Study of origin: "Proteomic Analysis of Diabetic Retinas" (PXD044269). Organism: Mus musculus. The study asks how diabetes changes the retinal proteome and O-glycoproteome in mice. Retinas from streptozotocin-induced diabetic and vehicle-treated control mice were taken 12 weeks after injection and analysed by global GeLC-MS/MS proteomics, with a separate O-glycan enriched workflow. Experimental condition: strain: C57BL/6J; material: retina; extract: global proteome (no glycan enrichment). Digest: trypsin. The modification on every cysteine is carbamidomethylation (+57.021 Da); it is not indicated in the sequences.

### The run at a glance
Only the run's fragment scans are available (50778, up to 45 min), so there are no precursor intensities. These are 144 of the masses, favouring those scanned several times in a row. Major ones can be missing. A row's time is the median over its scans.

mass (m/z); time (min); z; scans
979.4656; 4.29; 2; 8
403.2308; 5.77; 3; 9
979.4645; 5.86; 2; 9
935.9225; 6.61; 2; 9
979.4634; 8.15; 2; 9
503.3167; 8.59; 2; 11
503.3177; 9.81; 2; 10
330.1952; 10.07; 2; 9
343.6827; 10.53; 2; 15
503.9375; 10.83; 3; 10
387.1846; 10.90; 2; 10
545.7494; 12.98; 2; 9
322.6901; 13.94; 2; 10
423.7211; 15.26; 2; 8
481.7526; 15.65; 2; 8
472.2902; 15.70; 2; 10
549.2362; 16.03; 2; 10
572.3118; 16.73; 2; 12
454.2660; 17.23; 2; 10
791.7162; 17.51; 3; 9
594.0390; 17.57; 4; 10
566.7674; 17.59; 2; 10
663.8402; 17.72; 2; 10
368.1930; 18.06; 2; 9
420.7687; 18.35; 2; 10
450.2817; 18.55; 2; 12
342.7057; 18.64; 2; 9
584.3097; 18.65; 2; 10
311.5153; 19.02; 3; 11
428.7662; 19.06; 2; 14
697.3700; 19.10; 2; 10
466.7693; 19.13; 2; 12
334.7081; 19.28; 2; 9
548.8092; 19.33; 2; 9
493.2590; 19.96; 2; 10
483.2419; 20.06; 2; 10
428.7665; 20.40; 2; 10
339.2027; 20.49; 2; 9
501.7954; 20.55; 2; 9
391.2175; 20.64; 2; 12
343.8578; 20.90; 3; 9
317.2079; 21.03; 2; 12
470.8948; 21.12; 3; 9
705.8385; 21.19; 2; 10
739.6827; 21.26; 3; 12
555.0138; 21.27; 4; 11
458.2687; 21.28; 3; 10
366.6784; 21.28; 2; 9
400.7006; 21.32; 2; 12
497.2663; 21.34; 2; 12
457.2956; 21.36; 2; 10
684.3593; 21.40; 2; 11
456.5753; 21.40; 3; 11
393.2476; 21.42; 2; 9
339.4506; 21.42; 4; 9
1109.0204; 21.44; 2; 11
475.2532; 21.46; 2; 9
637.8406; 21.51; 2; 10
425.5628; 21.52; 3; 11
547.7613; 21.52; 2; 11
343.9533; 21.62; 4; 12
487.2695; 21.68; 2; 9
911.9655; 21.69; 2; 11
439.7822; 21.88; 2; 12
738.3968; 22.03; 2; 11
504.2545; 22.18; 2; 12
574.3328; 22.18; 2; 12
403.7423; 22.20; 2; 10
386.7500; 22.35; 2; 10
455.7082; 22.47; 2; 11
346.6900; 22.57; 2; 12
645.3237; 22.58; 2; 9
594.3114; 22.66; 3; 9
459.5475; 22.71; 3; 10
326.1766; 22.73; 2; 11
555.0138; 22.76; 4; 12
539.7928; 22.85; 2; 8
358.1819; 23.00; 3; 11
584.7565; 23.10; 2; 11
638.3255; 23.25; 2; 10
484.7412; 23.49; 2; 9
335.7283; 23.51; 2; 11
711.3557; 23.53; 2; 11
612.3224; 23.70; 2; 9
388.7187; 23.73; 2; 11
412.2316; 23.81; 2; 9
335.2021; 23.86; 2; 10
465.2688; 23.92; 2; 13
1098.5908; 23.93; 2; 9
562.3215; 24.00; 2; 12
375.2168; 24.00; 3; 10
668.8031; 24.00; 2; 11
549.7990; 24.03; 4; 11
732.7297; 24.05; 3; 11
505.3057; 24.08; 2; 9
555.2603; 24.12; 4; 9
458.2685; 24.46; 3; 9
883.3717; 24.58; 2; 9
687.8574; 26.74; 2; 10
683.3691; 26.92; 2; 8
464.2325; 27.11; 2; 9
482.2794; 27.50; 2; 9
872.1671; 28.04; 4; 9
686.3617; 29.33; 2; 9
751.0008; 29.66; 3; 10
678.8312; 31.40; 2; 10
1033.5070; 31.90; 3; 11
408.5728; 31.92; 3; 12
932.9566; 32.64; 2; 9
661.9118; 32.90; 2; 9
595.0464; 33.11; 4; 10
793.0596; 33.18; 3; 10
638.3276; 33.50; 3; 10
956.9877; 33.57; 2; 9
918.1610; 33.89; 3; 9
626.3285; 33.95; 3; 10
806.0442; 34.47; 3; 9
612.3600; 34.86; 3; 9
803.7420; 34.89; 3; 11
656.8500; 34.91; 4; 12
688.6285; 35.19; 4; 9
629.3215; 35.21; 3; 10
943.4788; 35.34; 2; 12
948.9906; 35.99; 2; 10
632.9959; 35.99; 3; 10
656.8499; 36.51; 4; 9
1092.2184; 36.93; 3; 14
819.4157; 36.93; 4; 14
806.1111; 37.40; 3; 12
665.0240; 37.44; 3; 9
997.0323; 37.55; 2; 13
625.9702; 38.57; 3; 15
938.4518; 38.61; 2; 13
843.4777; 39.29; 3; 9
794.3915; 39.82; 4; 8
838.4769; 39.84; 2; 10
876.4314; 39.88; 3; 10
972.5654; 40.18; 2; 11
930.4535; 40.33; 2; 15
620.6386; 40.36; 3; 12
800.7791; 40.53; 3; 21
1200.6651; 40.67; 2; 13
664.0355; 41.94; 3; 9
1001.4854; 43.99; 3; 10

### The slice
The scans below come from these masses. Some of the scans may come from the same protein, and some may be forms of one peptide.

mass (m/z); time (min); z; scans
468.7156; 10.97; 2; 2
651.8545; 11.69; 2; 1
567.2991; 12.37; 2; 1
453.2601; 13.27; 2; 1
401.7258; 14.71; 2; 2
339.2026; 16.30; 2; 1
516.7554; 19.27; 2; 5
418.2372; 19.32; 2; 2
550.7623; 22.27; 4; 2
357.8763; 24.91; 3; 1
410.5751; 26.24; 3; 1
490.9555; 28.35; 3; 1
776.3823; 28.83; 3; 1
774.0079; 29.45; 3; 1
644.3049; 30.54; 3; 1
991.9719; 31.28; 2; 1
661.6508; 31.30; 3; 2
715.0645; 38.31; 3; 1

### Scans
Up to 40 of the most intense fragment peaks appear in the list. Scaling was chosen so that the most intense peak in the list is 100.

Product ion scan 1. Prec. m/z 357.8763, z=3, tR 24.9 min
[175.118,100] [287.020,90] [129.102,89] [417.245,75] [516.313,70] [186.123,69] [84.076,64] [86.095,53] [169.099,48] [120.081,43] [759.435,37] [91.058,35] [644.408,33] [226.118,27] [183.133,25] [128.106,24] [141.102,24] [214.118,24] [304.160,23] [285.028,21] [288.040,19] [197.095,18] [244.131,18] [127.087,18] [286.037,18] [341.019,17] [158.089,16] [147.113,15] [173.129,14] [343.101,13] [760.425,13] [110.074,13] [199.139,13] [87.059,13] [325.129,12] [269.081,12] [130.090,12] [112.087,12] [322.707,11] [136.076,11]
Top candidate: VNVDKVLER
Conf.: near certain
From: Vesicle-associated membrane protein 2 (Vamp2, P63044) (or a close relative)
Fragment ions:
- y1+, 175.118
- y2+, 304.160
- y3+, 417.245
- y4+, 516.313
- y5+, 644.408
- y5++, 322.707
- y6+, 759.435
- b2+, 214.118
- a2+, 186.123
- DK internal, 244.131
- imm L/I, 86.095
- imm R-NH3, 112.087

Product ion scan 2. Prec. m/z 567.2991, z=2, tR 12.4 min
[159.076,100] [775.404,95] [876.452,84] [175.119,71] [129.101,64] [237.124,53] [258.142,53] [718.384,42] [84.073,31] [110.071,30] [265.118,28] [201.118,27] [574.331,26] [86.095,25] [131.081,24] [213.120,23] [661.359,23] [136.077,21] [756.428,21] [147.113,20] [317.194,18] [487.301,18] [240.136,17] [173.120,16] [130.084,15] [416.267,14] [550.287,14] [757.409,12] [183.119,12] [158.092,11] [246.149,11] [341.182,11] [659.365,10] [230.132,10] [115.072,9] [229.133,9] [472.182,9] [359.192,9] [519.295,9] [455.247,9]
Top candidate: TGVTGGSSAVAAR
Conf.: near certain
From: Regulator of G-protein signaling 9-binding protein (Rgs9bp, Q148R9)
Fragment ions:
- y1+, 175.119
- y3+, 317.194
- y5+, 487.301
- y6+, 574.331
- y7+, 661.359
- y8+, 718.384
- y9+, 775.404
- y10+, 876.452
- b2+, 159.076
- b3+, 258.142
- b4+, 359.192
- y1-NH3+, 158.092
- y2-NH3+, 229.133
- b3-H2O+, 240.136
- b4-H2O+, 341.182
- a2+, 131.081

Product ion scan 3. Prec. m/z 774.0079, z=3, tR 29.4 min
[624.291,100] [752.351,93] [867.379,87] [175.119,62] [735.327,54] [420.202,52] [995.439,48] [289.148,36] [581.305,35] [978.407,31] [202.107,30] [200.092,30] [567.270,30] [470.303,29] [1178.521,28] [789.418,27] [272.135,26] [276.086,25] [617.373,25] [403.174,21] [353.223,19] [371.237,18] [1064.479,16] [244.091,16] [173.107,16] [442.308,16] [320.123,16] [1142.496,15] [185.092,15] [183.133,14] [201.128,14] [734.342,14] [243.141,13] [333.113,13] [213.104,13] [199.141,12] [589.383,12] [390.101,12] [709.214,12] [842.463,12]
Top candidate: KLEVFGDCDNFQDQGFMNR
Conf.: near certain
From: Gamma-crystallin N (Crygn, Q8VHL5)
Fragment ions:
- y1+, 175.119
- y3+, 420.202
- y4+, 567.270
- y5+, 624.291
- y6+, 752.351
- y7+, 867.379
- y8+, 995.439
- y9+, 1142.496
- b4+, 470.303
- b5+, 617.373
- b7+, 789.418
- b9+, 1064.479
- b10+, 1178.521
- y2-NH3+, 272.135
- y3-NH3+, 403.174
- y6-NH3+, 735.327
- y8-NH3+, 978.407
- b3-H2O+, 353.223
- QD internal, 244.091
- FGD internal, 320.123

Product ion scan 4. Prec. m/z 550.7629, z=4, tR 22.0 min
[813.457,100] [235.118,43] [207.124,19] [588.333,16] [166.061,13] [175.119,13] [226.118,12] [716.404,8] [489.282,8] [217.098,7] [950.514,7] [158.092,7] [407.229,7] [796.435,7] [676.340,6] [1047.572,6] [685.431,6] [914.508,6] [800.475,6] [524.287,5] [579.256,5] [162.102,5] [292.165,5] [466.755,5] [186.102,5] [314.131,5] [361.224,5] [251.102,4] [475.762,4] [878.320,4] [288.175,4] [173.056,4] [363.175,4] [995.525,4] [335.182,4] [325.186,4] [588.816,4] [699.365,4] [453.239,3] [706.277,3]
Top candidate: no confident match

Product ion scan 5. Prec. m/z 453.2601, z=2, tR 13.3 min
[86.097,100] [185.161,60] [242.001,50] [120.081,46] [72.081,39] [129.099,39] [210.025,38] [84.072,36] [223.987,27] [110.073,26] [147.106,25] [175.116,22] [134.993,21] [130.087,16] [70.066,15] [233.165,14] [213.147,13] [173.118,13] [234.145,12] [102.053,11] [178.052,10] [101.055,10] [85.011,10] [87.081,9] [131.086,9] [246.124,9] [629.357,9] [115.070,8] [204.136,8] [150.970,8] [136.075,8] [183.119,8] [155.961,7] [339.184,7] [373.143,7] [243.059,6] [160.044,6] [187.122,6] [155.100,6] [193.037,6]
Top candidate: VIASMTVGK
Conf.: toss-up
Alternatives: VIAAM[Oxidation]TVGK (long shot)
Different peptides fit this precursor.
From: AP-1 complex subunit beta-1 (Ap1b1, O35643), if the peptide is right
Fragment ions for the first candidate:
- y2+, 204.136
- y1-NH3+, 130.087
- a2+, 185.161
- imm V, 72.081
- imm L/I, 86.097

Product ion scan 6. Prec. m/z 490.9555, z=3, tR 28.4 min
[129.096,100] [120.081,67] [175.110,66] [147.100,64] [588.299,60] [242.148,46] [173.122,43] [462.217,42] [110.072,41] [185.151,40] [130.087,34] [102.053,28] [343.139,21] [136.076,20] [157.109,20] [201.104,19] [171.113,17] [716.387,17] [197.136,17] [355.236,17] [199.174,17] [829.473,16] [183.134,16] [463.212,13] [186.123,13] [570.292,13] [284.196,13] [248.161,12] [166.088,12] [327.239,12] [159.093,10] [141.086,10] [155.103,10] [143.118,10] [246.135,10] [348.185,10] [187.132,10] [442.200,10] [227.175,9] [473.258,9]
Top candidate: SSIAGLLLKPTNEK
Conf.: toss-up
From: Plectin (Plec, Q9QXS1), if the peptide is right
Fragment ions:
- y5+, 588.299
- y6+, 716.387
- y7+, 829.473
- y1-NH3+, 130.087
- y5-H2O+, 570.292

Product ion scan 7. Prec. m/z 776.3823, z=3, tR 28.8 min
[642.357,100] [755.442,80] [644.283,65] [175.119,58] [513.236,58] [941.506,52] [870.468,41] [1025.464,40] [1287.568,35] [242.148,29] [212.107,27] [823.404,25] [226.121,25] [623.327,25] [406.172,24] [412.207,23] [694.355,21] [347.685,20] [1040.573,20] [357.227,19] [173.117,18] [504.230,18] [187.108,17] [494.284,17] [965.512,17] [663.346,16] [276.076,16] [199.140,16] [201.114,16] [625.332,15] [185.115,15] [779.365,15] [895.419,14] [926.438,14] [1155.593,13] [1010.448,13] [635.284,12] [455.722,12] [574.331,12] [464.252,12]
Top candidate: SLRHEAESDFDVADLPQLER
Conf.: near certain
From: Regulator of G-protein signaling 9-binding protein (Rgs9bp, Q148R9)
Fragment ions:
- y1+, 175.119
- y5+, 642.357
- y6+, 755.442
- y7+, 870.468
- y8+, 941.506
- y9+, 1040.573
- y10+, 1155.593
- b3+, 357.227
- b4+, 494.284
- b5+, 623.327
- b6++, 347.685
- b7+, 823.404
- b7++, 412.207
- b8++, 455.722
- b9+, 1025.464
- b9++, 513.236
- b11+, 1287.568
- b11++, 644.283
- y5-NH3+, 625.332
- b9-H2O++, 504.230
- b11-H2O++, 635.284
- PQ internal, 226.121
- QL internal, 242.148

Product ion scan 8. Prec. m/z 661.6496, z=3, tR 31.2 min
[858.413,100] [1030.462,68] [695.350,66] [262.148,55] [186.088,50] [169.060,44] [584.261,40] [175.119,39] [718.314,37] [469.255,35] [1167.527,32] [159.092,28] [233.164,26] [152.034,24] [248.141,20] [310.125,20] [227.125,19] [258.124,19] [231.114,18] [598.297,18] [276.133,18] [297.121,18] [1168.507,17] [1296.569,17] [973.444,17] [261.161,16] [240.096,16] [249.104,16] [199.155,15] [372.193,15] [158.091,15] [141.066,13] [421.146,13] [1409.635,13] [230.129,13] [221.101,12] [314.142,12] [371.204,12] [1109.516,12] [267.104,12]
Top candidate: GQQFILEHGDYPEFFR
Conf.: near certain
From: Gamma-crystallin N (Crygn, Q8VHL5)
Fragment ions:
- y1+, 175.119
- y3+, 469.255
- y4+, 598.297
- y5+, 695.350
- y6+, 858.413
- y7+, 973.444
- y8+, 1030.462
- y9+, 1167.527
- y9++, 584.261
- y10+, 1296.569
- y11+, 1409.635
- b2+, 186.088
- b3+, 314.142
- b2-NH3+, 169.060
- b3-NH3+, 297.121
- a2+, 158.091
- FI-CO internal, 233.164
- QF-CO internal, 248.141
- FI internal, 261.161
- QF internal, 276.133

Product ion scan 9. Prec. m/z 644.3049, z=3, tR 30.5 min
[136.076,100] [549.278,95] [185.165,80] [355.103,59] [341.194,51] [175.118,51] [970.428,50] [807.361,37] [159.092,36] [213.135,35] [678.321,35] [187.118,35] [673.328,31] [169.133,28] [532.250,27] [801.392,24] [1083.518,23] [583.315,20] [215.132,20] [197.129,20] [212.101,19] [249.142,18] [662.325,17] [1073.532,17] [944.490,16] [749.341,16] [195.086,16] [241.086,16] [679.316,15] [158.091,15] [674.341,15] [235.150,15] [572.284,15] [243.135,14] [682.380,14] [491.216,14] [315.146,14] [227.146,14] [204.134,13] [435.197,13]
Top candidate: VYGDGAWVLYEEPNYR
Conf.: very likely
From: Gamma-crystallin N (Crygn, Q8VHL5)
Fragment ions:
- y1+, 175.118
- y4+, 549.278
- y5+, 678.321
- y6+, 807.361
- y7+, 970.428
- y8+, 1083.518
- y1-NH3+, 158.091
- y3-NH3+, 435.197
- y4-NH3+, 532.250
- PN internal, 212.101
- GAW internal, 315.146
- imm Y, 136.076
- imm W, 159.092

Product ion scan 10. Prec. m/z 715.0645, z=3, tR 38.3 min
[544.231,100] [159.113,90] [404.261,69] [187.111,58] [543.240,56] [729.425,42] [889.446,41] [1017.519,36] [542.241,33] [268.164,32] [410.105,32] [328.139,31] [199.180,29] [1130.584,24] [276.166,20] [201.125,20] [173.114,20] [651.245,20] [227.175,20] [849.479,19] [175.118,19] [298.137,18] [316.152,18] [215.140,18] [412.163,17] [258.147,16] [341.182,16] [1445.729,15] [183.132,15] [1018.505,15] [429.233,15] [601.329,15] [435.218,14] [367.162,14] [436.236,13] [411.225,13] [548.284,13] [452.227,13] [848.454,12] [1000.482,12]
Top candidate: SVATLILDSLLQCPIDTRK
Conf.: very likely
From: Actin-related protein 10 (Actr10, Q9QZB7)
Fragment ions:
- y3+, 404.261
- y6+, 729.425
- y7+, 889.446
- y8+, 1017.519
- y9+, 1130.584
- y12+, 1445.729
- b2+, 187.111
- b3+, 258.147
- y8-NH3+, 1000.482
- b4-H2O+, 341.182
- a2+, 159.113
- LDS-H2O internal, 298.137
- LDS internal, 316.152
- ILDS internal, 429.233

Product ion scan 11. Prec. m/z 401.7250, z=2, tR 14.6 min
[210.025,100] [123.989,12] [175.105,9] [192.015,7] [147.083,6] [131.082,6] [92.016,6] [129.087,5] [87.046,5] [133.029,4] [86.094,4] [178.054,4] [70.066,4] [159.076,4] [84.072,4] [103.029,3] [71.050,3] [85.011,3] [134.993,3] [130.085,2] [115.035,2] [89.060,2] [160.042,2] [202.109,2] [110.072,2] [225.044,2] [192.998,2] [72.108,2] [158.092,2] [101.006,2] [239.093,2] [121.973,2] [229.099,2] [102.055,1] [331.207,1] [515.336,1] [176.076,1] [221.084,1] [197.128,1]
Top candidate: SAEIAGVR
Conf.: likely
Alternatives: TGELINR (long shot)
Different peptides fit this precursor.
From: Molybdopterin synthase sulfur carrier subunit (Mocs2, Q9Z224), if the peptide is right
Fragment ions for the first candidate:
- y3+, 331.207
- y5+, 515.336
- b2+, 159.076
- y1-NH3+, 158.092
- a2+, 131.082
- imm L/I, 86.094
- imm E, 102.055

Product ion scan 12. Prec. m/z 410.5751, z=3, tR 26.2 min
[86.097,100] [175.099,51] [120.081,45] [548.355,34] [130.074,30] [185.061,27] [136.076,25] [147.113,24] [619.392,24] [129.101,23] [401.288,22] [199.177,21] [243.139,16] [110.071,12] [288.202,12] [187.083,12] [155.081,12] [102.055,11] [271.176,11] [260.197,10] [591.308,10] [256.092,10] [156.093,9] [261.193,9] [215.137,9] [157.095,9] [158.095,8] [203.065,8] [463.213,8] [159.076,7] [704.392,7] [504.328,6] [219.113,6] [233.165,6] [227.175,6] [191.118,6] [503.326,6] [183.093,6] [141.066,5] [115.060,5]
Top candidate: LLGELLKDNSK
Conf.: near certain
From: Transaldolase (Taldo1, Q93092)
Fragment ions:
- y1+, 147.113
- y4+, 463.213
- y5+, 591.308
- y6+, 704.392
- b2+, 227.175
- y1-H2O+, 129.101
- a2+, 199.177
- imm L/I, 86.097
- imm E, 102.055

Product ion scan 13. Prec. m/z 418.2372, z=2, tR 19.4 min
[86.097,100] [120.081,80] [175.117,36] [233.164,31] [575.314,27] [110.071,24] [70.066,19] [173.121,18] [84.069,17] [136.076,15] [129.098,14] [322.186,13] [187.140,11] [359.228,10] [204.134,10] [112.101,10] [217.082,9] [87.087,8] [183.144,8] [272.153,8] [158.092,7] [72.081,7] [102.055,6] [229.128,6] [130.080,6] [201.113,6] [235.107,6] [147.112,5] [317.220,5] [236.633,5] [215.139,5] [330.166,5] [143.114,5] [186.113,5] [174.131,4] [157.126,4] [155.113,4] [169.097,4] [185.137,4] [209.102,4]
Top candidate: FISELAR
Conf.: toss-up
Fragment ions:
- y1+, 175.117
- y5+, 575.314
- y1-NH3+, 158.092
- y2-NH3+, 229.128
- a2+, 233.164
- SE internal, 217.082
- ISE internal, 330.166
- imm L/I, 86.097
- imm E, 102.055
- imm F, 120.081

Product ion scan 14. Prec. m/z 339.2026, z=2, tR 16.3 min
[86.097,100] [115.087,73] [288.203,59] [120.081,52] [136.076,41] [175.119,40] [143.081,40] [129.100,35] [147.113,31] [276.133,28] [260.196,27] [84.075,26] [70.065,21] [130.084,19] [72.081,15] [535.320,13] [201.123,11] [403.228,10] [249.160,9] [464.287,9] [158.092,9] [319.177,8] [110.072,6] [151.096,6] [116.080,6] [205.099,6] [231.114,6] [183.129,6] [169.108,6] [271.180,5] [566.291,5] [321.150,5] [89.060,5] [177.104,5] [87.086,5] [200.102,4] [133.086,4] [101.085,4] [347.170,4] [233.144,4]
Top candidate: AAAFVAK
Conf.: very likely
From: ATP-dependent RNA helicase DHX58 (Dhx58, Q99J87)
Fragment ions:
- y1+, 147.113
- y4+, 464.287
- y5+, 535.320
- b2+, 143.081
- y2-NH3+, 201.123
- a2+, 115.087
- imm V, 72.081
- imm F, 120.081

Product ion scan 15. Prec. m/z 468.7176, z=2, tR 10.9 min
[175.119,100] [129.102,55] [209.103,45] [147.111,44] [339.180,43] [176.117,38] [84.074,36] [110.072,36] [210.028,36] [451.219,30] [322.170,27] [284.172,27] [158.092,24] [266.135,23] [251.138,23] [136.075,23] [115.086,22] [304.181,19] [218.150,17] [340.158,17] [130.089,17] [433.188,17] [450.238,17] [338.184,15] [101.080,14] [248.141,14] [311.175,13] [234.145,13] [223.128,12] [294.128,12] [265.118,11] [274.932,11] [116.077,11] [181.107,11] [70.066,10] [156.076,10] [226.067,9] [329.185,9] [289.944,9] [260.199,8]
Top candidate: AAQTSDSEK
Conf.: toss-up
From: Transaldolase (Taldo1, Q93092), if the peptide is right
Fragment ions:
- y1+, 147.111
- y1-H2O+, 129.102
- y1-NH3+, 130.089
- a2+, 115.086

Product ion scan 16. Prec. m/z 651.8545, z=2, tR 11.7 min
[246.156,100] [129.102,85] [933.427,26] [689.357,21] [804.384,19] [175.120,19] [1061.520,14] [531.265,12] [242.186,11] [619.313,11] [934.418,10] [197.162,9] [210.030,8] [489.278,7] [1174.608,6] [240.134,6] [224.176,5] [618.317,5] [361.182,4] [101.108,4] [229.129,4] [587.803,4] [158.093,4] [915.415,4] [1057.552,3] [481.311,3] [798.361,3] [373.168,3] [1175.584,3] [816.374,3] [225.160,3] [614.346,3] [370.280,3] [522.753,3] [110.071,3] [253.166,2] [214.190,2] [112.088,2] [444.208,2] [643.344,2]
Top candidate: KIKEIQ[Deamidated]NTGDR
Conf.: likely
Alternatives: KIKEIQN[Deamidated]TGDR (long shot)
The fragments leave the site open.
From: Plectin (Plec, Q9QXS1)
Fragment ions for the first candidate:
- y1+, 175.120
- y7+, 804.384
- y8+, 933.427
- y9+, 1061.520
- y9++, 531.265
- y10+, 1174.608
- y10++, 587.803
- b2+, 242.186
- b3+, 370.280
- y1-NH3+, 158.093
- y8-H2O+, 915.415
- y9-NH3++, 522.753
- b2-H2O+, 224.176
- b2-NH3+, 225.160
- b4-H2O+, 481.311
- a1+, 101.108
- a2+, 214.190
- prec-NH3++, 643.344
- imm R-NH3, 112.088

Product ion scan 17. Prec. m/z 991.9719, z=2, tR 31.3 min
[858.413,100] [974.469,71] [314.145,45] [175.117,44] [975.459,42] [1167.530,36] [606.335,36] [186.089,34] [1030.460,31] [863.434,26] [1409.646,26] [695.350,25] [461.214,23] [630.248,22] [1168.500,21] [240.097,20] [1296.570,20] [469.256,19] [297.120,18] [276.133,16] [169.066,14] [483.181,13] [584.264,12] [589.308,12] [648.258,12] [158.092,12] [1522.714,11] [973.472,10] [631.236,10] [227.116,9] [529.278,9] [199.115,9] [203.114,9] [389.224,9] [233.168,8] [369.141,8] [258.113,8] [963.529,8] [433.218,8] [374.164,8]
Same neutral mass as scan 8, in a different charge state and at about the same time. The peaks in common include scan 8's y3+, y5+, y6+, y8+, y9+, y9++, y10+ and y11+.
Top candidate: GQQFILEHGDYPEFFR
Conf.: near certain
From: Gamma-crystallin N (Crygn, Q8VHL5)
Fragment ions:
- y1+, 175.117
- y3+, 469.256
- y5+, 695.350
- y6+, 858.413
- y8+, 1030.460
- y9+, 1167.530
- y9++, 584.264
- y10+, 1296.570
- y11+, 1409.646
- b2+, 186.089
- b3+, 314.145
- b4+, 461.214
- b3-NH3+, 297.120
- a2+, 158.092
- a4+, 433.218
- QF internal, 276.133

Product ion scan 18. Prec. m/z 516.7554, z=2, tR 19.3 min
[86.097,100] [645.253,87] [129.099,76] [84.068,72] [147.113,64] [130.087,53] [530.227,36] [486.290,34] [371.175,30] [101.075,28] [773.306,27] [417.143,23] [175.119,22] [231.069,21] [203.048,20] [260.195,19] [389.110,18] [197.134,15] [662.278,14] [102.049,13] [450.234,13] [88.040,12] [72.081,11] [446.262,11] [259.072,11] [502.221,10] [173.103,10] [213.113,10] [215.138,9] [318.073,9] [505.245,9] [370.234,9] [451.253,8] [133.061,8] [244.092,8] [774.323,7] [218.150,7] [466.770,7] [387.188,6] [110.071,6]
Top candidate: M[Oxidation]E[Dehydrated]SALDQLK
Conf.: toss-up
Alternatives: M[Oxidation]ESALD[Dehydrated]QLK (long shot); M[Oxidation]ES[Dehydrated]ALDQLK (long shot)
The fragments leave the site open.
From: Transaldolase (Taldo1, Q93092), if the peptide is right
Fragment ions for the first candidate:
- y1+, 147.113
- y2+, 260.195
- b2+, 259.072
- b4+, 417.143
- b5+, 530.227
- b6+, 645.253
- b7+, 773.306
- y1-NH3+, 130.087
- DQ internal, 244.092
- SALD internal, 387.188
- imm L/I, 86.097
- imm D, 88.040

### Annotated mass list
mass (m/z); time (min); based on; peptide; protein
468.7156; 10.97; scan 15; AAQTSDSEK (uncertain); Taldo1, if the peptide is right
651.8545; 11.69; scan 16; KIKEIQ[Deamidated]NTGDR (site uncertain); Plec
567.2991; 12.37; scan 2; TGVTGGSSAVAAR; Rgs9bp
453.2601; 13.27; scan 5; VIASMTVGK (only a guess); Ap1b1, if the peptide is right
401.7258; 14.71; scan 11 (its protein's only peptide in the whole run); SAEIAGVR (uncertain); Mocs2, if the peptide is right (rests on one peptide)
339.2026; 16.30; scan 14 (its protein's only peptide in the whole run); AAAFVAK; Dhx58 (rests on one peptide)
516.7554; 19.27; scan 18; M[Oxidation]E[Dehydrated]SALDQLK (only a guess); Taldo1, if the peptide is right
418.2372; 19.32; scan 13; FISELAR (uncertain); -
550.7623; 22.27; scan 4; unlabelled; -
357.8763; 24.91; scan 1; VNVDKVLER; Vamp2 (or a close relative)
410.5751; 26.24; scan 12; LLGELLKDNSK; Taldo1
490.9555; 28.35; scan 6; SSIAGLLLKPTNEK (uncertain); Plec, if the peptide is right
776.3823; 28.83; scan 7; SLRHEAESDFDVADLPQLER; Rgs9bp
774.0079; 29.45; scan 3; KLEVFGDCDNFQDQGFMNR; Crygn
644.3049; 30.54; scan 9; VYGDGAWVLYEEPNYR; Crygn
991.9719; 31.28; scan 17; GQQFILEHGDYPEFFR; Crygn
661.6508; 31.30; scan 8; GQQFILEHGDYPEFFR; Crygn
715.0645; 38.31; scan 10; SVATLILDSLLQCPIDTRK; Actr10

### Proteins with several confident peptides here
- Scans 2 and 7: 2 peptides of Regulator of G-protein signaling 9-binding protein (Rgs9bp, Q148R9). These scans cover residues 115-127 and 133-152 of its 237 residues.
- Scans 3, 8, 9 and 17: 3 peptides of Gamma-crystallin N (Crygn, Q8VHL5). These scans cover residues 20-38, 59-74 and 134-149 of its 183 residues.